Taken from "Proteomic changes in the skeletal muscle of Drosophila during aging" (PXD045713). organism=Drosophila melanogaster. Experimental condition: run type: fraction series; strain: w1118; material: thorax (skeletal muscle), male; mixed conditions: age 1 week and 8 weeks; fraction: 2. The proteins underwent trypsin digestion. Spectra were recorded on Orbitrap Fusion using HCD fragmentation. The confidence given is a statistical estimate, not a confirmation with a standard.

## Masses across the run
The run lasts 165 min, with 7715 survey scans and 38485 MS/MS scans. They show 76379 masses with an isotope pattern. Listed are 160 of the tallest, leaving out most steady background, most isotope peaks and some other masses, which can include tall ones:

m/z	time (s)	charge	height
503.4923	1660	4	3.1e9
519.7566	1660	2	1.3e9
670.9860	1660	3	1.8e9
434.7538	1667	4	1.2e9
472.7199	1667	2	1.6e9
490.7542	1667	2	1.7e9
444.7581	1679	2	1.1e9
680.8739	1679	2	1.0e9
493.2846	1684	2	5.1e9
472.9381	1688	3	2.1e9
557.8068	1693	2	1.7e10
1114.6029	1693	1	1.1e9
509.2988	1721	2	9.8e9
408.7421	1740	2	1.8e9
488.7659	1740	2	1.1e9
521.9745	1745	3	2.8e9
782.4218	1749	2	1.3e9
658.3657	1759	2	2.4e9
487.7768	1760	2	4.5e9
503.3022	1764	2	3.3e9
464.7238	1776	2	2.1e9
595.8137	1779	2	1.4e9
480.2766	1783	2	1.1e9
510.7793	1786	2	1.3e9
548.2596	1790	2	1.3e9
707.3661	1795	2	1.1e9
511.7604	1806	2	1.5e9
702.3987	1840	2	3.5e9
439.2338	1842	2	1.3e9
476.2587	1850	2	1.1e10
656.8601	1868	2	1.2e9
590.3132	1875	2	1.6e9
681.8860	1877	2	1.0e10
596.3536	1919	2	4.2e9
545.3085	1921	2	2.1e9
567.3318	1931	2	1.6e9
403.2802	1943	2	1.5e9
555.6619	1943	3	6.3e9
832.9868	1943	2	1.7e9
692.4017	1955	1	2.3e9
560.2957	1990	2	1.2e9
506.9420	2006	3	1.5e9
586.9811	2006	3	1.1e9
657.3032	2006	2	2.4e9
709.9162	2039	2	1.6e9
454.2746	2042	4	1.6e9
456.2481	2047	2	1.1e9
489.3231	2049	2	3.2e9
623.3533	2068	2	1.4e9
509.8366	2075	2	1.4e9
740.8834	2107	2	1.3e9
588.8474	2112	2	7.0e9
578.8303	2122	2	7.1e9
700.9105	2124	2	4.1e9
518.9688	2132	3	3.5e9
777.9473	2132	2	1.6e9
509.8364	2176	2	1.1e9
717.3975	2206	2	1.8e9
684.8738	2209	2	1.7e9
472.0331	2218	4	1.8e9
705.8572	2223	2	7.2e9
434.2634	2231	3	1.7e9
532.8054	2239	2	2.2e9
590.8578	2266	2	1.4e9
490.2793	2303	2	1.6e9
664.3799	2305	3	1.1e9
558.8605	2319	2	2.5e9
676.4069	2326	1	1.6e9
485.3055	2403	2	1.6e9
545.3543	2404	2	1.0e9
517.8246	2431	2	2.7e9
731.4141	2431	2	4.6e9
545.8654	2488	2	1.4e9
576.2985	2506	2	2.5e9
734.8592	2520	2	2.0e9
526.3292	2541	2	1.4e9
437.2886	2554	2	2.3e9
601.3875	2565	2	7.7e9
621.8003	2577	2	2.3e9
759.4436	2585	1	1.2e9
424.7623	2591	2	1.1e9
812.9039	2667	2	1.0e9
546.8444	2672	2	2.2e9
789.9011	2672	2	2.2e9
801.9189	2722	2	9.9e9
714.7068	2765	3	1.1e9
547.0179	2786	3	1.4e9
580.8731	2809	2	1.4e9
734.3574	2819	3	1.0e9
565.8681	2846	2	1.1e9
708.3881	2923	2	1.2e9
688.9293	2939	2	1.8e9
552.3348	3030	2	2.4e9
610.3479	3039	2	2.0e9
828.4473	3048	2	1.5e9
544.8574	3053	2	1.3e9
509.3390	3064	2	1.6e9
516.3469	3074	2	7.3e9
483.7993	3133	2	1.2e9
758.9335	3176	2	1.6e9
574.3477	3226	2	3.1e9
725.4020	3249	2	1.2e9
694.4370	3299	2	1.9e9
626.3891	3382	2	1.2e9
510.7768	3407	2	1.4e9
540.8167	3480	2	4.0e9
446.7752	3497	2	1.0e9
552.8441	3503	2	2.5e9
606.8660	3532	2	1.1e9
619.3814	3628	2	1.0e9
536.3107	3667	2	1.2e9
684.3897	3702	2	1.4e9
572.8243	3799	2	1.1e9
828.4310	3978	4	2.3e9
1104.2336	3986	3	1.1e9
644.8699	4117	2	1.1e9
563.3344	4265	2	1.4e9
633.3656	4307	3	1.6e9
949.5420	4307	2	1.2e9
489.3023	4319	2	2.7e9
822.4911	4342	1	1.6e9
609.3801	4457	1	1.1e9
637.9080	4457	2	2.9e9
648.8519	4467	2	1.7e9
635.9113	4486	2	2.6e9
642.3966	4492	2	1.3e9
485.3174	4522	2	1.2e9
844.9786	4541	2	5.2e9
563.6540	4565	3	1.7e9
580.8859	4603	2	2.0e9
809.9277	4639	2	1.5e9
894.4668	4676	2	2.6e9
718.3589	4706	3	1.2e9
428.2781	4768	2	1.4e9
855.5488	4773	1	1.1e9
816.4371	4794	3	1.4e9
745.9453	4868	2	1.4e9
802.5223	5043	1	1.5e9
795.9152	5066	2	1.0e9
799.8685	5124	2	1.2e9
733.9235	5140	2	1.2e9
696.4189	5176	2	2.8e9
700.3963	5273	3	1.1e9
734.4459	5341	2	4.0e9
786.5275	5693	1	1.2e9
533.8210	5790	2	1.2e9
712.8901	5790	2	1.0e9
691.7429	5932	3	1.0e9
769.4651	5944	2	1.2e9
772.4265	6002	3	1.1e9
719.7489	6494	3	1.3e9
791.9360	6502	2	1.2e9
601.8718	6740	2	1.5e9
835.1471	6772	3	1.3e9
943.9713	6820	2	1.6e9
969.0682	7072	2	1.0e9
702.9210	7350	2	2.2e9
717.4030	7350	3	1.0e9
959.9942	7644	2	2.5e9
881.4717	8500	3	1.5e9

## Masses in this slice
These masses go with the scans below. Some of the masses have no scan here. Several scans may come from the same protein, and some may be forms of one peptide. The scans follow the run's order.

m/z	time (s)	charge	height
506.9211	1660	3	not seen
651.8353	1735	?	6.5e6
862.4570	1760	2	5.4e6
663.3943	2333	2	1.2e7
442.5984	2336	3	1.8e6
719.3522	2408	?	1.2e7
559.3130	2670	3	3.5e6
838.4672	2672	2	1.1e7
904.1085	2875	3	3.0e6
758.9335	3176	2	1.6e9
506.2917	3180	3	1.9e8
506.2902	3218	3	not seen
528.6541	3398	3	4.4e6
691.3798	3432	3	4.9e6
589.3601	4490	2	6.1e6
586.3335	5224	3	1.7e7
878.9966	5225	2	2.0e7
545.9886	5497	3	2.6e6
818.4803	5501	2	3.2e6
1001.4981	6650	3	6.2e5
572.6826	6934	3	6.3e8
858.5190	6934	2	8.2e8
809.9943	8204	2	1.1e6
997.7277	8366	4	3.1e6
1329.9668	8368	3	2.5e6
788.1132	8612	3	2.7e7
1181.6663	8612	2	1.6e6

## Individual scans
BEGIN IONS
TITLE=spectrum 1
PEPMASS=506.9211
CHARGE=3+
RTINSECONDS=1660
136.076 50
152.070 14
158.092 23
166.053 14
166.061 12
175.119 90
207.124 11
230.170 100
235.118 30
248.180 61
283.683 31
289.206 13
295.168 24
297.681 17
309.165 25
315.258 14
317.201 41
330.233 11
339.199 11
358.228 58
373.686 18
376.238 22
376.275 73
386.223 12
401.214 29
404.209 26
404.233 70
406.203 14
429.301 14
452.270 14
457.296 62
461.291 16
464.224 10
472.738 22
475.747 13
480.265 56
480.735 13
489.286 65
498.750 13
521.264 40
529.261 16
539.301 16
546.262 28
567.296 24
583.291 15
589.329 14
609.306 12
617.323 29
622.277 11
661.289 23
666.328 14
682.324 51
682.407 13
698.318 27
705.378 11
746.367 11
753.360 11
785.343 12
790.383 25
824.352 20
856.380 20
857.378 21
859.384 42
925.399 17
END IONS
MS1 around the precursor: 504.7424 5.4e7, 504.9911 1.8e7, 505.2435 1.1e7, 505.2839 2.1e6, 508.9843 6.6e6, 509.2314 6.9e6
Ion assignments: y1+ = 175.119 | y4+ = 546.262 | y5+ = 661.289 | y6+ = 824.352 | y7+ = 925.399 | b1+ = 358.228 | b2+ = 457.296 | b3++ = 297.681 | y1-NH3+ = 158.092 | b4-H2O++ = 339.199 | a1+ = 330.233 | a2+ = 429.301 | immonium Y = 136.076 | cleaved tag = 230.170
Match: [+229.1629]-QVHTYDNQER - probable, 95%
From: Gag protein (gag, O01350)

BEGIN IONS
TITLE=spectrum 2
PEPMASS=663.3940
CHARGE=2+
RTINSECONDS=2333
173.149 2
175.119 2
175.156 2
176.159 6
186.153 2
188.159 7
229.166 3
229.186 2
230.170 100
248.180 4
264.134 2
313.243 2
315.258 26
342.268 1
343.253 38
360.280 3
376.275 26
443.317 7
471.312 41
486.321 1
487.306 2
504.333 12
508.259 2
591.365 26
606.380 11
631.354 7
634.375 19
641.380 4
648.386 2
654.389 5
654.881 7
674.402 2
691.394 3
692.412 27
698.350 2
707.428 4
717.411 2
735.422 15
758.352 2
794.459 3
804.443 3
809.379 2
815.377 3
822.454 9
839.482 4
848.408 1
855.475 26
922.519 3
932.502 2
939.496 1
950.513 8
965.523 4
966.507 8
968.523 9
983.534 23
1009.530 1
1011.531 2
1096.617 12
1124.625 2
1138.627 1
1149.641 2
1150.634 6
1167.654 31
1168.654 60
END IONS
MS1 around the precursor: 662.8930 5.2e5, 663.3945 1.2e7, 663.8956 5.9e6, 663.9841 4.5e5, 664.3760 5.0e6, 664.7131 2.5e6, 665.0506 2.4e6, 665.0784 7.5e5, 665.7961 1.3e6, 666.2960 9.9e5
Ion assignments: y1+ = 376.275 | y2+ = 504.333 | y3+ = 591.365 | y4+ = 692.412 | y5+ = 855.475 | y6+ = 983.534 | b1+ = 343.253 | b2+ = 471.312 | b3+ = 634.375 | b4+ = 735.422 | b5+ = 822.454 | b6+ = 950.513 | y2-H2O+ = 486.321 | y2-NH3+ = 487.306 | y4-H2O+ = 674.402 | y6-H2O+ = 965.523 | y6-NH3+ = 966.507 | b4-H2O+ = 717.411 | b5-H2O+ = 804.443 | b6-H2O+ = 932.502 | a1+ = 315.258 | a2+ = 443.317 | a3+ = 606.380 | a4+ = 707.428 | a5+ = 794.459 | a6+ = 922.519 | parent-H2O++ = 654.389 | parent-NH3++ = 654.881 | cleaved tag = 230.170
Match: [+229.1629]-LQYTSQK[+229.1629] - secure, 99%
From: GH11385p (Irc, Q9VEP8)

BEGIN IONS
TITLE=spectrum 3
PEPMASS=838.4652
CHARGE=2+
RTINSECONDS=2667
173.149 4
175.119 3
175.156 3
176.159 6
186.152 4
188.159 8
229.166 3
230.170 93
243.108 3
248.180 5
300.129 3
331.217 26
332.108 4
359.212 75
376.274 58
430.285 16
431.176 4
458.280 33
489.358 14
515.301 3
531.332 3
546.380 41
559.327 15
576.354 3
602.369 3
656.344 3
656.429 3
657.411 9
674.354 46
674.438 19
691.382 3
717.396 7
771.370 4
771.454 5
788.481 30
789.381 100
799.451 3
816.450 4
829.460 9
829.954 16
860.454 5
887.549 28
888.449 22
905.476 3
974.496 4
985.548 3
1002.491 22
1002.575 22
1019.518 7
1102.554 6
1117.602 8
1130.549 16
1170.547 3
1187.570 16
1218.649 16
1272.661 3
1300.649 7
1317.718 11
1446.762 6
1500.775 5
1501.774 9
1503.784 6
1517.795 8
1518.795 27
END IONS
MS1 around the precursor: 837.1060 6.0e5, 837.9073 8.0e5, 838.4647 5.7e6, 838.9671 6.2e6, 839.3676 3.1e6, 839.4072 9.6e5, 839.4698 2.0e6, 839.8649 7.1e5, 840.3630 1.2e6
Ion assignments: y1+ = 376.274 | y2+ = 489.358 | y3+ = 546.380 | y4+ = 674.438 | y5+ = 788.481 | y6+ = 887.549 | y7+ = 1002.575 | y8+ = 1117.602 | y9+ = 1218.649 | y10+ = 1317.718 | b1+ = 359.212 | b2+ = 458.280 | b3+ = 559.327 | b4+ = 674.354 | b5+ = 789.381 | b6+ = 888.449 | b7+ = 1002.491 | b8+ = 1130.549 | b9+ = 1187.570 | b10+ = 1300.649 | y4-H2O+ = 656.429 | y4-NH3+ = 657.411 | y5-NH3+ = 771.454 | y7-NH3+ = 985.548 | b4-H2O+ = 656.344 | b5-H2O+ = 771.370 | b9-NH3+ = 1170.547 | a1+ = 331.217 | a2+ = 430.285 | a3+ = 531.332 | a6+ = 860.454 | a7+ = 974.496 | a8+ = 1102.554 | a10+ = 1272.661 | parent-H2O++ = 829.460 | parent-NH3++ = 829.954 | int(NQ) = 243.108 | int(NQG) = 300.129 | int(TDD) = 332.108 | int(VTDD) = 431.176 | cleaved tag = 230.170
Match: [+229.1629]-EVTDDVNQGLK[+229.1629] - secure, 99%
From: LD44733p (CG5174, Q95RC4)

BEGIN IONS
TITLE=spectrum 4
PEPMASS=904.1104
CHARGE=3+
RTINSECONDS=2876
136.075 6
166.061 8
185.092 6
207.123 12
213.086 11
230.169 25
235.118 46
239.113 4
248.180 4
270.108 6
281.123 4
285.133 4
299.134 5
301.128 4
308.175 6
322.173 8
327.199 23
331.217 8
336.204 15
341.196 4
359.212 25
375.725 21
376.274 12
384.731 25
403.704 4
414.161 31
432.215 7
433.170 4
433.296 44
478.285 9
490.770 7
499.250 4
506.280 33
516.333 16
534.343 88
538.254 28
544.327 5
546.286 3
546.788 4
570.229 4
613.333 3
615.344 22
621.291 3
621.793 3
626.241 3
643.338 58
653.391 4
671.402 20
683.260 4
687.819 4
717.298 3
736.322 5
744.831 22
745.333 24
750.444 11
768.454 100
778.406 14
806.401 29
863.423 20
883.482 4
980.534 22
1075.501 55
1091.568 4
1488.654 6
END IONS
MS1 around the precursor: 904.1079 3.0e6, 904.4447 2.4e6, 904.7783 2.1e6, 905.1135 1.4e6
Ion assignments: y1+ = 376.274 | y2+ = 433.296 | y3+ = 534.343 | y4+ = 671.402 | y4++ = 336.204 | y5+ = 768.454 | y5++ = 384.731 | y6+ = 883.482 | y7+ = 980.534 | y7++ = 490.770 | b1+ = 359.212 | b2+ = 506.280 | b3+ = 643.338 | b3++ = 322.173 | b4+ = 806.401 | b4++ = 403.704 | b5+ = 863.423 | b5++ = 432.215 | b7+ = 1075.501 | b7++ = 538.254 | b11+ = 1488.654 | b11++ = 744.831 | y3-H2O+ = 516.333 | y4-H2O+ = 653.391 | y4-H2O++ = 327.199 | y5-H2O+ = 750.444 | y5-H2O++ = 375.725 | y8-H2O+ = 1091.568 | y8-H2O++ = 546.286 | b9-H2O++ = 621.291 | b11-NH3++ = 736.322 | a1+ = 331.217 | a2+ = 478.285 | a3+ = 615.344 | a4+ = 778.406 | int(PS) = 185.092 | int(PH-CO) = 207.123 | int(PD) = 213.086 | int(PH) = 235.118 | int(HT) = 239.113 | int(GPD) = 270.108 | int(PSN-H2O) = 281.123 | int(FH) = 285.133 | int(PSN) = 299.134 | int(HY) = 301.128 | int(DPSN) = 414.161 | int(YGPD) = 433.170 | int(PDPSND) = 626.241 | immonium Y = 136.075 | cleaved tag = 230.169 | y8-H2O++ 13C = 546.788 | b9-H2O++ 13C = 621.793 | b11++ 13C = 745.333
Match: [+229.1629]-EFHYGPDPSNDIEPDPHTGK[+229.1629] - secure, 99%
From: Endoplasmic reticulum protein 44, isoform A (ERp44, Q95TL8)

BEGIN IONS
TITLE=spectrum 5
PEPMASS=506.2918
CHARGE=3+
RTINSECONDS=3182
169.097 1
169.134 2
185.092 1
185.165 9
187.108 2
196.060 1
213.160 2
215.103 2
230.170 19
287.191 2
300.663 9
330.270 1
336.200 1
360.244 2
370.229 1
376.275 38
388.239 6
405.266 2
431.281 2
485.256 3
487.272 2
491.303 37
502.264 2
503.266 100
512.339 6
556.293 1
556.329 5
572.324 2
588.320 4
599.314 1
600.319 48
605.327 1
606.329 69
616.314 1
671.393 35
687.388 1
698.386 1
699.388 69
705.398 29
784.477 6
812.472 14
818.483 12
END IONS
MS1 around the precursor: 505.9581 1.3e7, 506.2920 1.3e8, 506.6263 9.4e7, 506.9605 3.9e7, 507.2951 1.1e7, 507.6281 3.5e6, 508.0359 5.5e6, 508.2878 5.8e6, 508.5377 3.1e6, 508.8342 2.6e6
Ion assignments: y1+ = 376.275 | y2+ = 491.303 | y3+ = 606.329 | y4+ = 705.398 | y5+ = 818.483 | b1+ = 287.191 | b2+ = 388.239 | b3+ = 503.266 | b4+ = 600.319 | b5+ = 699.388 | b6+ = 812.472 | y3-H2O+ = 588.320 | y4-H2O+ = 687.388 | b2-H2O+ = 370.229 | b3-H2O+ = 485.256 | a2+ = 360.244 | a4+ = 572.324 | a5+ = 671.393 | a6+ = 784.477 | int(VL-CO) = 185.165 | int(VD-CO) = 187.108 | int(VL) = 213.160 | int(VD) = 215.103 | cleaved tag = 230.170
Match: [+229.1629]-GTDPVLVDDK[+229.1629] - secure, 99%
From: Glucose-6-phosphate isomerase (Pgi, P52029)

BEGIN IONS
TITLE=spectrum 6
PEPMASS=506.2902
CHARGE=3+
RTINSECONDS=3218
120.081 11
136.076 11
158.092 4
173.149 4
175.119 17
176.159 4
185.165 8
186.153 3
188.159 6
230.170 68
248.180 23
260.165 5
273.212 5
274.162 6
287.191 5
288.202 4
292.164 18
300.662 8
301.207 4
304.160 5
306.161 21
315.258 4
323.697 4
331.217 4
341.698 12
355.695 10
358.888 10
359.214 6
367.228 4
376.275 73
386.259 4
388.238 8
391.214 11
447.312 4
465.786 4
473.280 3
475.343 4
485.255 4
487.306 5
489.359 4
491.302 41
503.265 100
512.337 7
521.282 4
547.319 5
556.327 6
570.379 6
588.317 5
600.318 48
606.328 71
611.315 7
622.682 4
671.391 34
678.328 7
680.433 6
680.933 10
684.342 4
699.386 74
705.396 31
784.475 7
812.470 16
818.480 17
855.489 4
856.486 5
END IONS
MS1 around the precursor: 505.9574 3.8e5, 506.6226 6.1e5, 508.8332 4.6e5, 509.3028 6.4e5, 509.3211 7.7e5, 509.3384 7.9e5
Same precursor as scan 5. Shared peaks include scan 5's b4+, b5+, b6+, y1+, y2+, y3+, y4+ and y5+.
Ion assignments: y1+ = 376.275 | y2+ = 491.302 | y3+ = 606.328 | y4+ = 705.396 | y5+ = 818.480 | b1+ = 287.191 | b2+ = 388.238 | b3+ = 503.265 | b4+ = 600.318 | b5+ = 699.386 | b6+ = 812.470 | y3-H2O+ = 588.317 | b3-H2O+ = 485.255 | a5+ = 671.391 | a6+ = 784.475 | cleaved tag = 230.170
Match: [+229.1629]-GTDPVLVDDK[+229.1629] - secure, 99%
From: Glucose-6-phosphate isomerase (Pgi, P52029)

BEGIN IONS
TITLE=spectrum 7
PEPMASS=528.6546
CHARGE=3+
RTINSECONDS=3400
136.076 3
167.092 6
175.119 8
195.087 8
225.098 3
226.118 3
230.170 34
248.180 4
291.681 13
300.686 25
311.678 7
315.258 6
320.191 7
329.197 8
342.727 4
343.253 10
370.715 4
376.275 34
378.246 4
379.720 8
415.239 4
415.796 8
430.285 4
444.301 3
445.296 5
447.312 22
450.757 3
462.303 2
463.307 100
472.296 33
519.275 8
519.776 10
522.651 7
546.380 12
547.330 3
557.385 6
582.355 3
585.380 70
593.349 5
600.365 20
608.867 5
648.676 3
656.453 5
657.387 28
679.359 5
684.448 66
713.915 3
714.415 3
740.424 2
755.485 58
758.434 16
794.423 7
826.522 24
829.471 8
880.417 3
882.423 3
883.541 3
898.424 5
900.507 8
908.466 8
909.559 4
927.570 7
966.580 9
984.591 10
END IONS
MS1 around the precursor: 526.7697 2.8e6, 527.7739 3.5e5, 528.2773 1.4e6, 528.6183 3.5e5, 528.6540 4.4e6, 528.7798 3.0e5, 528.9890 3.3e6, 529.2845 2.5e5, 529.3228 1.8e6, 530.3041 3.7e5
Ion assignments: y1+ = 376.275 | y2+ = 463.307 | y3+ = 600.365 | y3++ = 300.686 | y4+ = 657.387 | y4++ = 329.197 | y5+ = 758.434 | y5++ = 379.720 | y6+ = 829.471 | y6++ = 415.239 | y7+ = 900.507 | y7++ = 450.757 | b1+ = 343.253 | b2+ = 472.296 | b3+ = 585.380 | b4+ = 684.448 | b5+ = 755.485 | b6+ = 826.522 | b7+ = 927.570 | b8+ = 984.591 | y2-H2O+ = 445.296 | y3-H2O+ = 582.355 | y3-H2O++ = 291.681 | y4-H2O++ = 320.191 | y5-H2O+ = 740.424 | y5-H2O++ = 370.715 | b7-H2O+ = 909.559 | b8-H2O+ = 966.580 | a1+ = 315.258 | a2+ = 444.301 | a3+ = 557.385 | a4+ = 656.453 | parent-H2O+++ = 522.651 | int(GH-CO) = 167.092 | int(GH) = 195.087 | int(HS) = 225.098 | cleaved tag = 230.170
Match: [+229.1629]-IELVAATGHSK[+229.1629] - secure, 99%
From: Cleavage and polyadenylation specificity factor subunit 1 (Cpsf160, Q9V726)

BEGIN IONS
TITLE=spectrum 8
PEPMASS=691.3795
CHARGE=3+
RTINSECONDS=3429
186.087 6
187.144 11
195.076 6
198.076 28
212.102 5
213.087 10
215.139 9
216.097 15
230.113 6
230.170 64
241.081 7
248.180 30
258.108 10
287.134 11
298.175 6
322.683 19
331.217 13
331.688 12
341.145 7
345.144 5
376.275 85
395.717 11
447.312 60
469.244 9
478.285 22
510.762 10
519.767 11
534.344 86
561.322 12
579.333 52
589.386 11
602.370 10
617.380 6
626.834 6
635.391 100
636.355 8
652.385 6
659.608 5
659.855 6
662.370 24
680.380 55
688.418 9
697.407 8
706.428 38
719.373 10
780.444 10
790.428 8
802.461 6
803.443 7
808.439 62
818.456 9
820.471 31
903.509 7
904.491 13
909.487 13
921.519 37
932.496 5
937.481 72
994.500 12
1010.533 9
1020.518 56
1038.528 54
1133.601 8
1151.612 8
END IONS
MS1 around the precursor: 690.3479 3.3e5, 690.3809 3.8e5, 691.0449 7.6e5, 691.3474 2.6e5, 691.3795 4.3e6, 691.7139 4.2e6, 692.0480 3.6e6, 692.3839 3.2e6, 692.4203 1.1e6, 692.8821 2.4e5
Ion assignments: y1+ = 376.275 | y2+ = 447.312 | y3+ = 534.344 | y4+ = 635.391 | y5+ = 706.428 | y6+ = 820.471 | y7+ = 921.519 | b1+ = 331.217 | b2+ = 478.285 | b3+ = 579.333 | b4+ = 680.380 | b5+ = 808.439 | b6+ = 937.481 | b7+ = 1038.528 | b8+ = 1151.612 | y4-H2O+ = 617.380 | y5-H2O+ = 688.418 | y6-H2O+ = 802.461 | y6-NH3+ = 803.443 | y7-H2O+ = 903.509 | y7-NH3+ = 904.491 | b3-H2O+ = 561.322 | b4-H2O+ = 662.370 | b5-H2O+ = 790.428 | b7-H2O+ = 1020.518 | b8-H2O+ = 1133.601 | a4+ = 652.385 | a5+ = 780.444 | a6+ = 909.487 | a7+ = 1010.533 | int(NA) = 186.087 | int(TI-CO) = 187.144 | int(TQ-H2O) = 212.102 | int(TI) = 215.139 | int(TN) = 216.097 | int(TQ) = 230.113 | int(QE) = 258.108 | int(TNA) = 287.134 | cleaved tag = 230.170
Match: [+229.1629]-TFTTQETITNATSAK[+229.1629] - secure, 99%
From: Glucose-6-phosphate isomerase (Pgi, P52029)

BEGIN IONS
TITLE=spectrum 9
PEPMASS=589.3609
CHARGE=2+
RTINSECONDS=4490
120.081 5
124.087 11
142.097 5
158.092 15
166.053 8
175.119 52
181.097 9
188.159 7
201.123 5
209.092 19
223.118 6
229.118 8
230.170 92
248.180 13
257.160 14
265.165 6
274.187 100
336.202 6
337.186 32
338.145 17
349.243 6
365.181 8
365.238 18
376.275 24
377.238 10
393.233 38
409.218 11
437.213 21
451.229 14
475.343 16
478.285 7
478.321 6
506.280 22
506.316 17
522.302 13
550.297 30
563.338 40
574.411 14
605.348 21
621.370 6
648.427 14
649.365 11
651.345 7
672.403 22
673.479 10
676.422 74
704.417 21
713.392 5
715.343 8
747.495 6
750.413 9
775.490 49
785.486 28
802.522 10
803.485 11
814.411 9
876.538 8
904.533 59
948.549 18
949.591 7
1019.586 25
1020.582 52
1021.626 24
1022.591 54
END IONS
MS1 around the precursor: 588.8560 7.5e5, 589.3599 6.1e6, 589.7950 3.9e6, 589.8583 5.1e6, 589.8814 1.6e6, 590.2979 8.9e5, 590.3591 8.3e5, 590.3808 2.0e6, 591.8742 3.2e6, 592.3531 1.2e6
Ion assignments: y1+ = 175.119 | y6+ = 672.403 | y7+ = 785.486 | b1+ = 393.233 | b2+ = 506.316 | b3+ = 563.338 | b5+ = 775.490 | y1-NH3+ = 158.092 | a1+ = 365.238 | a2+ = 478.321 | a5+ = 747.495 | cleaved tag = 230.170
Match: [+229.1629]-YLGVLLDR - outside chance, 35%; [+229.1629]-YLGVLIDR - outside chance, 35%
The I/L forms fit the peaks equally well.
From: Probable RNA-directed DNA polymerase from transposon X-element (X-element\ORF2, Q9NBX4), if the peptide is right

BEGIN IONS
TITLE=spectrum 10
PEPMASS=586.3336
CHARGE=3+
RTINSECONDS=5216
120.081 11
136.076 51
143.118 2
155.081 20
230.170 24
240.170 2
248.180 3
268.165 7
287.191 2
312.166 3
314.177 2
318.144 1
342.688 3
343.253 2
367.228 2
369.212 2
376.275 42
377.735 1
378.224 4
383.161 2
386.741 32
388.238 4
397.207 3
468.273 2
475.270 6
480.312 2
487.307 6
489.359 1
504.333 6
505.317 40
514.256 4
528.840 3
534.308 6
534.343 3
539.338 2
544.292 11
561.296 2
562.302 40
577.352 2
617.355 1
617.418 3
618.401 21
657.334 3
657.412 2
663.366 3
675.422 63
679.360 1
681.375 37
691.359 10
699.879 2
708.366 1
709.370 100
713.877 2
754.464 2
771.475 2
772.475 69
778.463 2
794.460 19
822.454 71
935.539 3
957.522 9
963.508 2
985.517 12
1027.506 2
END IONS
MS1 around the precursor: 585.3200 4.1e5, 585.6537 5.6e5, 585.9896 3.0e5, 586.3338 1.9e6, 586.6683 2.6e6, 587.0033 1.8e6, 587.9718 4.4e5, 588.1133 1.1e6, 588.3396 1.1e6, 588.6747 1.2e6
Ion assignments: y1+ = 376.275 | y2+ = 505.317 | y3+ = 618.401 | y4+ = 675.422 | y5+ = 772.475 | y5++ = 386.741 | y6+ = 935.539 | y6++ = 468.273 | b1+ = 287.191 | b2+ = 388.238 | b3+ = 475.270 | b4+ = 562.302 | b5+ = 709.370 | b6+ = 822.454 | b7+ = 985.517 | y2-H2O+ = 487.307 | y4-H2O+ = 657.412 | y5-H2O+ = 754.464 | y5-H2O++ = 377.735 | y5-NH3++ = 378.224 | b4-H2O+ = 544.292 | b5-H2O+ = 691.359 | a4+ = 534.308 | a5+ = 681.375 | a6+ = 794.460 | a7+ = 957.522 | int(PG) = 155.081 | int(PGL) = 268.165 | int(YPG) = 318.144 | int(PGLE) = 397.207 | immonium F = 120.081 | immonium Y = 136.076 | cleaved tag = 230.170
Match: [+229.1629]-GTSSFLYPGLEK[+229.1629] - secure, 99%
From: Probable cytochrome P450 6d5 (Cyp6d5, Q9VFP1)

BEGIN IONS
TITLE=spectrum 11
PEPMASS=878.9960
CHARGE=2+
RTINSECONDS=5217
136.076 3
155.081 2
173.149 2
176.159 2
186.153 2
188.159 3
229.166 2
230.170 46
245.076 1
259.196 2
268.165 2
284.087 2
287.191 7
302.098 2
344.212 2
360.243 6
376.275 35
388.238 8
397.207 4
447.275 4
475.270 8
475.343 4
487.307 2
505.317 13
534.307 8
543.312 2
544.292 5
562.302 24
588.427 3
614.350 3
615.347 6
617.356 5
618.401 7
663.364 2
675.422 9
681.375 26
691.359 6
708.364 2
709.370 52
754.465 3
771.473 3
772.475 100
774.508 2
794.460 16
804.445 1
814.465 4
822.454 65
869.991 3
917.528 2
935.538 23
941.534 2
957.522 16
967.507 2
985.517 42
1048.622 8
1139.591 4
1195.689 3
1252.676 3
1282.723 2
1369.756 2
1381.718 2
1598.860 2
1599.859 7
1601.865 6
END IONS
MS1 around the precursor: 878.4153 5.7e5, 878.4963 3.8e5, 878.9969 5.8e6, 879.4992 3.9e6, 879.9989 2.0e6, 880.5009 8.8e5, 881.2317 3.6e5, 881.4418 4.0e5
The same neutral mass as scan 10, at another charge and at about the same time. Shared peaks include that scan's b6+, b7+, y1+, y2+, y3+, y4+, y5+ and y6+.
Ion assignments: y1+ = 376.275 | y2+ = 505.317 | y3+ = 618.401 | y4+ = 675.422 | y5+ = 772.475 | y6+ = 935.538 | y7+ = 1048.622 | y8+ = 1195.689 | y9+ = 1282.723 | y10+ = 1369.756 | b1+ = 287.191 | b2+ = 388.238 | b3+ = 475.270 | b4+ = 562.302 | b5+ = 709.370 | b6+ = 822.454 | b7+ = 985.517 | b9+ = 1139.591 | b10+ = 1252.676 | b11+ = 1381.718 | y2-H2O+ = 487.307 | y5-H2O+ = 754.465 | y6-H2O+ = 917.528 | b4-H2O+ = 544.292 | b5-H2O+ = 691.359 | b6-H2O+ = 804.445 | b7-H2O+ = 967.507 | a1+ = 259.196 | a2+ = 360.243 | a3+ = 447.275 | a4+ = 534.307 | a5+ = 681.375 | a6+ = 794.460 | a7+ = 957.522 | parent-H2O++ = 869.991 | int(PG) = 155.081 | int(PGL) = 268.165 | int(PGLE) = 397.207 | immonium Y = 136.076 | cleaved tag = 230.170
Match: [+229.1629]-GTSSFLYPGLEK[+229.1629] - secure, 99%
From: Probable cytochrome P450 6d5 (Cyp6d5, Q9VFP1)

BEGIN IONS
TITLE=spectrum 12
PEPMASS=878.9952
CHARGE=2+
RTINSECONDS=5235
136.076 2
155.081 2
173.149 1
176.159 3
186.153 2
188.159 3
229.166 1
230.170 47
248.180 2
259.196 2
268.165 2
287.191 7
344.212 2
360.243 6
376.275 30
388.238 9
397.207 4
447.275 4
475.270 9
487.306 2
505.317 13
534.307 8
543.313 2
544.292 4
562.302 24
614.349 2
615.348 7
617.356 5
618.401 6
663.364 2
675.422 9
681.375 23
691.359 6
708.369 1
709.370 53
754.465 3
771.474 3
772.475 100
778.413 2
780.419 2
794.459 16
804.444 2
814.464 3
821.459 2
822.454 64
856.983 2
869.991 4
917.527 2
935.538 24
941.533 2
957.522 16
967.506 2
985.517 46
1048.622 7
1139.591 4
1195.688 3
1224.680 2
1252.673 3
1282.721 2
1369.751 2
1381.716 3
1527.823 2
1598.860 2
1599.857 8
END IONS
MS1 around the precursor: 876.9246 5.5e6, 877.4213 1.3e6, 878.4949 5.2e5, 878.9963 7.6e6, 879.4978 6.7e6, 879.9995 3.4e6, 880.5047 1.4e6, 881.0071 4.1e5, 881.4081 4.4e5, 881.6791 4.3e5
Same precursor as scan 11 and at about the same time. Recurring here: scan 11's y3+, y4+, y5+, y6+, y7+, y8+, y9+ and y10+.
Ion assignments: y1+ = 376.275 | y2+ = 505.317 | y3+ = 618.401 | y4+ = 675.422 | y5+ = 772.475 | y6+ = 935.538 | y7+ = 1048.622 | y8+ = 1195.688 | y9+ = 1282.721 | y10+ = 1369.751 | b1+ = 287.191 | b2+ = 388.238 | b3+ = 475.270 | b4+ = 562.302 | b5+ = 709.370 | b6+ = 822.454 | b7+ = 985.517 | b9+ = 1139.591 | b10+ = 1252.673 | b11+ = 1381.716 | y2-H2O+ = 487.306 | y5-H2O+ = 754.465 | y6-H2O+ = 917.527 | b4-H2O+ = 544.292 | b5-H2O+ = 691.359 | b6-H2O+ = 804.444 | b7-H2O+ = 967.506 | a1+ = 259.196 | a2+ = 360.243 | a3+ = 447.275 | a4+ = 534.307 | a5+ = 681.375 | a6+ = 794.459 | a7+ = 957.522 | a10+ = 1224.680 | parent-H2O++ = 869.991 | int(PG) = 155.081 | int(PGL) = 268.165 | int(PGLE) = 397.207 | immonium Y = 136.076 | cleaved tag = 230.170
Match: [+229.1629]-GTSSFLYPGLEK[+229.1629] - secure, 99%
From: Probable cytochrome P450 6d5 (Cyp6d5, Q9VFP1)

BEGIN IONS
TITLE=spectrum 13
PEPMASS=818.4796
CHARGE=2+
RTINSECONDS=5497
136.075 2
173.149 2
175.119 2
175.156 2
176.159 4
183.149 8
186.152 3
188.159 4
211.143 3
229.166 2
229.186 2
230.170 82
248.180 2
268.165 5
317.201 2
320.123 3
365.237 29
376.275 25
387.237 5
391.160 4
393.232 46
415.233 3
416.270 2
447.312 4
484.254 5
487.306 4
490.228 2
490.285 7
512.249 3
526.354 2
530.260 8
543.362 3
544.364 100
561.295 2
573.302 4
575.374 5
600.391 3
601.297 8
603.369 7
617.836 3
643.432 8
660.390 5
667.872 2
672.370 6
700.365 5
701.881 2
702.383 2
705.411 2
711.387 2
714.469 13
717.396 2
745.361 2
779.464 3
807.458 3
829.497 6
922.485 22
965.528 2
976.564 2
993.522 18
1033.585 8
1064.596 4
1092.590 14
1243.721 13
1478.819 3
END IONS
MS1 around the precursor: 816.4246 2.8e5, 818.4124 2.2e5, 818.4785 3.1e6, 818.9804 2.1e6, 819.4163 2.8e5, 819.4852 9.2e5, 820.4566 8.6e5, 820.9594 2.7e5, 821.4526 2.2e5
Ion assignments: y1+ = 376.275 | y2+ = 447.312 | y3+ = 544.364 | y4+ = 643.432 | y5+ = 714.469 | y6+ = 829.497 | y7+ = 976.564 | y8+ = 1033.585 | y10+ = 1243.721 | b1+ = 393.232 | b2+ = 490.285 | b3+ = 603.369 | b4+ = 660.390 | b5+ = 807.458 | b6+ = 922.485 | b7+ = 993.522 | b8+ = 1092.590 | y3-H2O+ = 526.354 | a1+ = 365.237 | a3+ = 575.374 | a5+ = 779.464 | a7+ = 965.528 | a8+ = 1064.596 | int(PI-CO) = 183.149 | int(PI) = 211.143 | int(PIG) = 268.165 | int(GFD) = 320.123 | int(GFDA) = 391.160 | int(PIGF) = 415.233 | int(PIGFD) = 530.260 | int(PIGFDA) = 601.297 | immonium Y = 136.075 | cleaved tag = 230.170
Match: [+229.1629]-YPIGFDAVPAK[+229.1629] - secure, 99%
From: GH01208p (Dmel\CG17292, Q7K3Z8)

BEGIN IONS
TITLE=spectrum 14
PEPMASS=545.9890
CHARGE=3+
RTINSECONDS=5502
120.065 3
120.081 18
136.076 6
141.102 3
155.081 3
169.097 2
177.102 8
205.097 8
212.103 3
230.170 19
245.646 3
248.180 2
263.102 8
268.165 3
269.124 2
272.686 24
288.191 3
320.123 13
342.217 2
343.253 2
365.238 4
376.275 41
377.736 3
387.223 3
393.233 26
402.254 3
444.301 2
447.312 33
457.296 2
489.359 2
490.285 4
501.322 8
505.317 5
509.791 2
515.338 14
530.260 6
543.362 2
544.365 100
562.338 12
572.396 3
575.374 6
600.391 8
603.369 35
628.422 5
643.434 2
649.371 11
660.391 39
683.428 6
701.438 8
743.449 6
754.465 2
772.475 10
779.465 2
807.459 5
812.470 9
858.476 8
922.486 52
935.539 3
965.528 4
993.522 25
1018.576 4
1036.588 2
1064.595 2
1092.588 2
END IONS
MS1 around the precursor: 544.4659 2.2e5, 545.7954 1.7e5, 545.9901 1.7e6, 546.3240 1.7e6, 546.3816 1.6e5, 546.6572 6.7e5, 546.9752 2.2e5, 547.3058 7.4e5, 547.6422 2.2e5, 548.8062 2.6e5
The same neutral mass as scan 13, at another charge and at about the same time. Recurring here: that scan's b5+, b6+, b7+, b8+, y1+, y2+, y3+ and y4+.
Ion assignments: y1+ = 376.275 | y2+ = 447.312 | y3+ = 544.365 | y3++ = 272.686 | y4+ = 643.434 | b1+ = 393.233 | b2+ = 490.285 | b3+ = 603.369 | b4+ = 660.391 | b5+ = 807.459 | b6+ = 922.486 | b7+ = 993.522 | b8+ = 1092.588 | y6-NH3+ = 812.470 | a1+ = 365.238 | a3+ = 575.374 | a5+ = 779.465 | a7+ = 965.528 | a8+ = 1064.595 | int(PA-CO) = 141.102 | int(PA) = 169.097 | int(GF-CO) = 177.102 | int(GF) = 205.097 | int(FD) = 263.102 | int(PIG) = 268.165 | int(GFD) = 320.123 | int(PIGFD) = 530.260 | immonium F = 120.081 | immonium Y = 136.076 | cleaved tag = 230.170
Match: [+229.1629]-YPIGFDAVPAK[+229.1629] - secure, 99%
From: GH01208p (Dmel\CG17292, Q7K3Z8)

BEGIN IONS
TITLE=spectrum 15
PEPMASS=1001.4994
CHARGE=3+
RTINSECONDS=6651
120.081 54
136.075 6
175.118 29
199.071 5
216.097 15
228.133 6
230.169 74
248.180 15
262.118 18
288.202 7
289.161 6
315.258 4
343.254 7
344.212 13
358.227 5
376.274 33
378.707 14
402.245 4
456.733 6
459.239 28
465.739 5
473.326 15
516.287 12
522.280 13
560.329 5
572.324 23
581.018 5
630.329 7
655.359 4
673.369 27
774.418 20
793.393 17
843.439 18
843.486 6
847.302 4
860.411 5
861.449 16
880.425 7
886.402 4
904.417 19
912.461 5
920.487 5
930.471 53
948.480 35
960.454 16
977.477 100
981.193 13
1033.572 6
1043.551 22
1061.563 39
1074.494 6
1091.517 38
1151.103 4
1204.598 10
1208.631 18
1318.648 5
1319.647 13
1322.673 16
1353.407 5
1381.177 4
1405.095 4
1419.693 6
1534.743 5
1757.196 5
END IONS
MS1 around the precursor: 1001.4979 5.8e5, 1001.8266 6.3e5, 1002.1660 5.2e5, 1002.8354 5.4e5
Ion assignments: y1+ = 175.118 | y2+ = 289.161 | y3+ = 402.245 | y4+ = 516.287 | y5+ = 630.329 | y6+ = 793.393 | y7+ = 880.425 | y8+ = 977.477 | y9+ = 1091.517 | y10+ = 1204.598 | y11+ = 1318.648 | y12+ = 1419.693 | b1+ = 344.212 | b2+ = 459.239 | b3+ = 572.324 | b4+ = 673.369 | b5+ = 774.418 | b6+ = 861.449 | b7+ = 948.480 | b8+ = 1061.563 | b9+ = 1208.631 | b10+ = 1322.673 | y8-NH3+ = 960.454 | y9-NH3+ = 1074.494 | b4-H2O+ = 655.359 | b6-H2O+ = 843.439 | b7-H2O+ = 930.471 | b8-H2O+ = 1043.551 | a7+ = 920.487 | a8+ = 1033.572 | int(NT) = 216.097 | int(NL) = 228.133 | int(FN) = 262.118 | immonium F = 120.081 | immonium Y = 136.075 | cleaved tag = 230.169
Match: [+229.1629]-NDLTTSSLFNFNTNLNPSYNNLNR - secure, 99%
From: LD36051p (CG10057, Q9VBX4)

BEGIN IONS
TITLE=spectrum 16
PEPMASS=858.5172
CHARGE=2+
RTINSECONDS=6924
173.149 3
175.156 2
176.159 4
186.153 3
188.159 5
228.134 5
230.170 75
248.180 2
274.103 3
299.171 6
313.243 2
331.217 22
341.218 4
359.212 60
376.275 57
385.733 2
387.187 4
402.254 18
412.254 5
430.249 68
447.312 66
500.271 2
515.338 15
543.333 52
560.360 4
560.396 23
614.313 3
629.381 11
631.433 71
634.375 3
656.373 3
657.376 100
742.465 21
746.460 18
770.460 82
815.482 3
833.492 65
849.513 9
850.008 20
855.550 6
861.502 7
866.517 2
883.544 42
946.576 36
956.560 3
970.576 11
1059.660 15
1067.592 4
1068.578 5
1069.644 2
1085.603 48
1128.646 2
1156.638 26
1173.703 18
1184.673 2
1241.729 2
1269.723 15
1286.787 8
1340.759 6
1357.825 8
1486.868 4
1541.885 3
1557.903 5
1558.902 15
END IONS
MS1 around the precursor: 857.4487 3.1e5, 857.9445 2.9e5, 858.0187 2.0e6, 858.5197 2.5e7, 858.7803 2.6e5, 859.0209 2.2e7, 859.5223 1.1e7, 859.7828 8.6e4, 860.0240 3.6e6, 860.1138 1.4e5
Ion assignments: y1+ = 376.275 | y2+ = 447.312 | y3+ = 560.396 | y4+ = 631.433 | y5+ = 746.460 | y6+ = 833.492 | y7+ = 946.576 | y8+ = 1059.660 | y9+ = 1173.703 | y10+ = 1286.787 | y11+ = 1357.825 | b1+ = 359.212 | b2+ = 430.249 | b3+ = 543.333 | b4+ = 657.376 | b5+ = 770.460 | b6+ = 883.544 | b7+ = 970.576 | b8+ = 1085.603 | b9+ = 1156.638 | b10+ = 1269.723 | b11+ = 1340.759 | y6-H2O+ = 815.482 | b6-NH3+ = 866.517 | b8-H2O+ = 1067.592 | b8-NH3+ = 1068.578 | a1+ = 331.217 | a2+ = 402.254 | a3+ = 515.338 | a4+ = 629.381 | a5+ = 742.465 | a6+ = 855.550 | a9+ = 1128.646 | a10+ = 1241.729 | parent-H2O++ = 849.513 | parent-NH3++ = 850.008 | int(LN) = 228.134 | int(SDA) = 274.103 | int(ALN) = 299.171 | int(LNL) = 341.218 | int(ISDA) = 387.187 | int(ALNL) = 412.254 | cleaved tag = 230.170
Match: [+229.1629]-EALNLISDAIAK[+229.1629] - secure, 99%
From: Enolase (Eno, P15007)

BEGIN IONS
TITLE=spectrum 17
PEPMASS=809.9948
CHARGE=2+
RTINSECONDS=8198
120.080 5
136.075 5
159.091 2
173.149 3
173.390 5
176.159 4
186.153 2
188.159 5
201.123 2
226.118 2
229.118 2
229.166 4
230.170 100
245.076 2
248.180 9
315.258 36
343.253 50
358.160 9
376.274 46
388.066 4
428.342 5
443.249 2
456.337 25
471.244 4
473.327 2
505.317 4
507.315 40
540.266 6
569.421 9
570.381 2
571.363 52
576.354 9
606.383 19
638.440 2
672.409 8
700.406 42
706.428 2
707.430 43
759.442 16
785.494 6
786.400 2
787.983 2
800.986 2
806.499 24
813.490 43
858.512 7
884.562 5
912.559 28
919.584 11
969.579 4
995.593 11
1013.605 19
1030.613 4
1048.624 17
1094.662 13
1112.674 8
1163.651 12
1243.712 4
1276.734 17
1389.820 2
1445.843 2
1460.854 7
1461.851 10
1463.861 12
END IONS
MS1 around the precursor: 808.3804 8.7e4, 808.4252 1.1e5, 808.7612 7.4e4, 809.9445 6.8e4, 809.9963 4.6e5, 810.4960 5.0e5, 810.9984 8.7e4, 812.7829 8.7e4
Ion assignments: y1+ = 376.274 | y2+ = 507.315 | y3+ = 606.383 | y4+ = 707.430 | y5+ = 806.499 | y6+ = 919.584 | y7+ = 1048.624 | y8+ = 1163.651 | y9+ = 1276.734 | b1+ = 343.253 | b2+ = 456.337 | b3+ = 571.363 | b4+ = 700.406 | b5+ = 813.490 | b6+ = 912.559 | b7+ = 1013.605 | b8+ = 1112.674 | b9+ = 1243.712 | y7-H2O+ = 1030.613 | b7-H2O+ = 995.593 | b8-H2O+ = 1094.662 | a1+ = 315.258 | a2+ = 428.342 | a4+ = 672.409 | a5+ = 785.494 | a6+ = 884.562 | parent-H2O++ = 800.986 | int(VT) = 201.123 | int(ID) = 229.118 | int(DE) = 245.076 | int(IDE) = 358.160 | int(ELVT) = 443.249 | int(IDEL) = 471.244 | cleaved tag = 230.170
Match: [+229.1629]-IIDELVTVMK[+229.1629] - secure, 99%
From: Transcription factor HNF-4 homolog (Hnf4, P49866)

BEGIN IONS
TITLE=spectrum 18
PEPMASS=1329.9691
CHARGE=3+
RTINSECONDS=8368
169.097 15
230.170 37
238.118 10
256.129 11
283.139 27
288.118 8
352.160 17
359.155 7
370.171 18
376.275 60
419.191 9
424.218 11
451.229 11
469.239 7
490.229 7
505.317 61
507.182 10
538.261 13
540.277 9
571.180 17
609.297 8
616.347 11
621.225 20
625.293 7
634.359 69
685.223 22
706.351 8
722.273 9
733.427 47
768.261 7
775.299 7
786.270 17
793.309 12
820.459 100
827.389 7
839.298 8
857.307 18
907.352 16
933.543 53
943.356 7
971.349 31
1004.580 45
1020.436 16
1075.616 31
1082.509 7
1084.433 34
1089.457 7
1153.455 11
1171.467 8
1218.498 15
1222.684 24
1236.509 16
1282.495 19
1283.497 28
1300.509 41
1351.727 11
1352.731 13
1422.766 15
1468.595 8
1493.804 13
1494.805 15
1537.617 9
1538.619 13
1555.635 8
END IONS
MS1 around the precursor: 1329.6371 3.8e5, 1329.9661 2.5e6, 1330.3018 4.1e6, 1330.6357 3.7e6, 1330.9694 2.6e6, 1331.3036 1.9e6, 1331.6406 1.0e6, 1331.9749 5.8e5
Ion assignments: y1+ = 376.275 | y2+ = 505.317 | y3+ = 634.359 | y4+ = 733.427 | y5+ = 820.459 | y6+ = 933.543 | y7+ = 1004.580 | y8+ = 1075.616 | y9+ = 1222.684 | y10+ = 1351.727 | y11+ = 1422.766 | y12+ = 1493.804 | b4+ = 571.180 | b5+ = 685.223 | b6+ = 786.270 | b7+ = 857.307 | b8+ = 971.349 | b9+ = 1084.433 | b10+ = 1171.467 | b11+ = 1300.509 | b13+ = 1468.595 | b14+ = 1555.635 | y3-H2O+ = 616.347 | b4-CH4SO+ = 507.182 | b5-CH4SO+ = 621.225 | b6-CH4SO+ = 722.273 | b6-H2O+ = 768.261 | b7-CH4SO+ = 793.309 | b7-H2O+ = 839.298 | b8-CH4SO+ = 907.352 | b9-CH4SO+ = 1020.436 | b10-H2O+ = 1153.455 | b11-CH4SO+ = 1236.509 | b11-H2O+ = 1282.495 | b14-H2O+ = 1537.617 | a8+ = 943.356 | int(PA) = 169.097 | int(PAS-H2O) = 238.118 | int(PAS) = 256.129 | int(PAN) = 283.139 | int(SAE) = 288.118 | int(ASAE) = 359.155 | int(SPAN) = 370.171 | int(AAEF) = 419.191 | int(PASPA) = 424.218 | int(PANSV) = 469.239 | int(PASPAN) = 538.261 | int(PANSVA) = 540.277 | cleaved tag = 230.170 | b11-H2O+ 13C = 1283.497 | y10+ 13C = 1352.731 | y12+ 13C = 1494.805 | b14-H2O+ 13C = 1538.619
Match: [+42.0106]-M[+15.9949]EDHNTANLSEPASPANSVASAEIAAEFAALSVEEK[+229.1629] - secure, 98%
From: LD44733p (CG5174, Q95RC4)

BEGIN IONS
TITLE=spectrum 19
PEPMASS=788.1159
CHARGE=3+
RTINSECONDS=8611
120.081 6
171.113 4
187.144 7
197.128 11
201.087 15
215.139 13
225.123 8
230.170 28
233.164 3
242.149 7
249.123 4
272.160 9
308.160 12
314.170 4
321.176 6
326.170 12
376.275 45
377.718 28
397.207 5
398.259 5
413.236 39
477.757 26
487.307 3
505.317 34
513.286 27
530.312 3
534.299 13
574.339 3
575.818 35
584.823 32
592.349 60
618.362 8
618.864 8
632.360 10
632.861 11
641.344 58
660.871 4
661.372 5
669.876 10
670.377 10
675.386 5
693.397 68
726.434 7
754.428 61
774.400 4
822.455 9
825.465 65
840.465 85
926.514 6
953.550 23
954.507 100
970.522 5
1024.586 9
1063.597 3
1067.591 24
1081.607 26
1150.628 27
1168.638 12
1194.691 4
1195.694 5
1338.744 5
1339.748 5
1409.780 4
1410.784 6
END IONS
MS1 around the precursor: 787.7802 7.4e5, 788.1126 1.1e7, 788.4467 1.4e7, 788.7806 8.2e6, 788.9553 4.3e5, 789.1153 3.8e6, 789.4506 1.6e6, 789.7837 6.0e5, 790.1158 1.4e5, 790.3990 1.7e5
Ion assignments: y1+ = 376.275 | y2+ = 505.317 | y3+ = 592.349 | y4+ = 693.397 | y5+ = 840.465 | y6+ = 953.550 | y7+ = 1024.586 | y8+ = 1081.607 | y9+ = 1194.691 | b2+ = 398.259 | b3+ = 513.286 | b4+ = 641.344 | b5+ = 754.428 | b6+ = 825.465 | b7+ = 954.507 | b8+ = 1067.591 | b9+ = 1168.638 | b11+ = 1338.744 | b12+ = 1409.780 | y2-H2O+ = 487.307 | y3-H2O+ = 574.339 | y4-H2O+ = 675.386 | y5-H2O+ = 822.455 | y8-H2O+ = 1063.597 | b9-H2O+ = 1150.628 | a5+ = 726.434 | a7+ = 926.514 | int(LG) = 171.113 | int(LT-CO) = 187.144 | int(LT-H2O) = 197.128 | int(AE) = 201.087 | int(LT) = 215.139 | int(QL) = 242.149 | int(FT) = 249.123 | int(TLG) = 272.160 | int(LAE) = 314.170 | immonium F = 120.081 | cleaved tag = 230.170 | y9+ 13C = 1195.694 | b11+ 13C = 1339.748 | b12+ 13C = 1410.784
Match: [+229.1629]-PADQLAELTLGAIFTSEK[+229.1629] - secure, 99%
From: Asparagine--tRNA ligase, cytoplasmic (AsnRS, Q9V434)

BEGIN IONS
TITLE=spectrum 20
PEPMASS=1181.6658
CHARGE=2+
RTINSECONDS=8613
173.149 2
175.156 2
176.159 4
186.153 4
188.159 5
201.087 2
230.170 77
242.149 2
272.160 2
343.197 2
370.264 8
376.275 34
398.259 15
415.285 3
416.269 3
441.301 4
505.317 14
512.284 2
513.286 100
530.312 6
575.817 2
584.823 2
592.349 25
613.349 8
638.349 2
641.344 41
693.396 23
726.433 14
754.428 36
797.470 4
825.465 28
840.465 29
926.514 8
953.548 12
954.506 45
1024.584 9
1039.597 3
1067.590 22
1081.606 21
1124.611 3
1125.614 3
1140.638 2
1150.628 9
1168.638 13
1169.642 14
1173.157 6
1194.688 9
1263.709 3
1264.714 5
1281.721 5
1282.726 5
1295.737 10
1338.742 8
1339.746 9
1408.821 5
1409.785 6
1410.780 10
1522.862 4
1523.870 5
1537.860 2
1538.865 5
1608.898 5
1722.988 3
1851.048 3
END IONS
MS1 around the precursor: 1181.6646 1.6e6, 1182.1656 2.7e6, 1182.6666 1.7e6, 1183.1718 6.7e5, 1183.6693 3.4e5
Same neutral mass as scan 19, at another charge and at about the same time. Recurring here: that scan's y2+, y3+, y4+, y5+, y6+, y7+, y8+ and y9+.
Ion assignments: y1+ = 376.275 | y2+ = 505.317 | y3+ = 592.349 | y4+ = 693.396 | y5+ = 840.465 | y6+ = 953.548 | y7+ = 1024.584 | y8+ = 1081.606 | y9+ = 1194.688 | y10+ = 1295.737 | y11+ = 1408.821 | y12+ = 1537.860 | y13+ = 1608.898 | b2+ = 398.259 | b3+ = 513.286 | b4+ = 641.344 | b5+ = 754.428 | b6+ = 825.465 | b7+ = 954.506 | b8+ = 1067.590 | b9+ = 1168.638 | b10+ = 1281.721 | b11+ = 1338.742 | b12+ = 1409.785 | b13+ = 1522.862 | b9-H2O+ = 1150.628 | b10-H2O+ = 1263.709 | a2+ = 370.264 | a4+ = 613.349 | a5+ = 726.433 | a6+ = 797.470 | a7+ = 926.514 | a8+ = 1039.597 | a9+ = 1140.638 | parent-NH3++ = 1173.157 | int(AE) = 201.087 | int(QL) = 242.149 | int(TLG) = 272.160 | int(TLGA) = 343.197 | cleaved tag = 230.170 | b9+ 13C = 1169.642 | b10+ 13C = 1282.726 | b11+ 13C = 1339.746 | b12+ 13C = 1410.780 | b13+ 13C = 1523.870
Match: [+229.1629]-PADQLAELTLGAIFTSEK[+229.1629] - secure, 99%
From: Asparagine--tRNA ligase, cytoplasmic (AsnRS, Q9V434)

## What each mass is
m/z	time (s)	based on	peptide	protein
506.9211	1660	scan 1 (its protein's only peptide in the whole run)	[+229.1629]-QVHTYDNQER	gag (rests on one peptide)
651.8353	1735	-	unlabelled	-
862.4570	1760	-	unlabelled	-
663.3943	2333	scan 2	[+229.1629]-LQYTSQK[+229.1629]	Irc
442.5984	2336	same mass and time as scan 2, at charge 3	[+229.1629]-LQYTSQK[+229.1629]	Irc
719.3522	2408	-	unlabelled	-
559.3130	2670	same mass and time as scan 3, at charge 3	[+229.1629]-EVTDDVNQGLK[+229.1629]	LD44733p (Q95RC4)
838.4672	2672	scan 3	[+229.1629]-EVTDDVNQGLK[+229.1629]	LD44733p (Q95RC4)
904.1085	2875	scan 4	[+229.1629]-EFHYGPDPSNDIEPDPHTGK[+229.1629]	ERp44
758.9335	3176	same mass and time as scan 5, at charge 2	[+229.1629]-GTDPVLVDDK[+229.1629]	Pgi
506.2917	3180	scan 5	[+229.1629]-GTDPVLVDDK[+229.1629]	Pgi
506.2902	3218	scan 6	[+229.1629]-GTDPVLVDDK[+229.1629]	Pgi
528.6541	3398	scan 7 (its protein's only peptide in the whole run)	[+229.1629]-IELVAATGHSK[+229.1629]	Cpsf160 (rests on one peptide)
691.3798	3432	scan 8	[+229.1629]-TFTTQETITNATSAK[+229.1629]	Pgi
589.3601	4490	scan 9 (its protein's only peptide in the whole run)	[+229.1629]-YLGVLLDR (only a guess)	X-element\ORF2, if the peptide is right (rests on one peptide)
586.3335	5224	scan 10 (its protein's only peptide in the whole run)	[+229.1629]-GTSSFLYPGLEK[+229.1629]	Cyp6d5 (rests on one peptide)
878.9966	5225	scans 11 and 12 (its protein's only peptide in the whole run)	[+229.1629]-GTSSFLYPGLEK[+229.1629]	Cyp6d5 (rests on one peptide)
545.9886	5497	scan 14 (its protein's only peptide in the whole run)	[+229.1629]-YPIGFDAVPAK[+229.1629]	GH01208p (Q7K3Z8) (rests on one peptide)
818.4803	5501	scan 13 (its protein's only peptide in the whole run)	[+229.1629]-YPIGFDAVPAK[+229.1629]	GH01208p (Q7K3Z8) (rests on one peptide)
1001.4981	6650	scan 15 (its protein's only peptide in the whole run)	[+229.1629]-NDLTTSSLFNFNTNLNPSYNNLNR	LD36051p (Q9VBX4) (rests on one peptide)
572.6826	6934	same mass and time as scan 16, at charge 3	[+229.1629]-EALNLISDAIAK[+229.1629]	Eno
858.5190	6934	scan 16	[+229.1629]-EALNLISDAIAK[+229.1629]	Eno
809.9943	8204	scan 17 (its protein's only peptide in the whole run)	[+229.1629]-IIDELVTVMK[+229.1629]	Hnf4 (rests on one peptide)
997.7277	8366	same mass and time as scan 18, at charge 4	[+42.0106]-M[+15.9949]EDHNTANLSEPASPANSVASAEIAAEFAALSVEEK[+229.1629]	LD44733p (Q95RC4)
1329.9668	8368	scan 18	[+42.0106]-M[+15.9949]EDHNTANLSEPASPANSVASAEIAAEFAALSVEEK[+229.1629]	LD44733p (Q95RC4)
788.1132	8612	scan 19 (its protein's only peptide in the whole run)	[+229.1629]-PADQLAELTLGAIFTSEK[+229.1629]	AsnRS (rests on one peptide)
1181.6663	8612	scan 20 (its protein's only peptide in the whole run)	[+229.1629]-PADQLAELTLGAIFTSEK[+229.1629]	AsnRS (rests on one peptide)

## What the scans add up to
- Scans 3 and 18: 2 peptides of LD44733p (CG5174, Q95RC4). These scans cover residues 1-36 and 82-92 of its 208 residues.
- Scans 5, 6 and 8: 2 peptides of Glucose-6-phosphate isomerase (Pgi, P52029). These scans cover residues 112-121 and 216-230 of its 558 residues.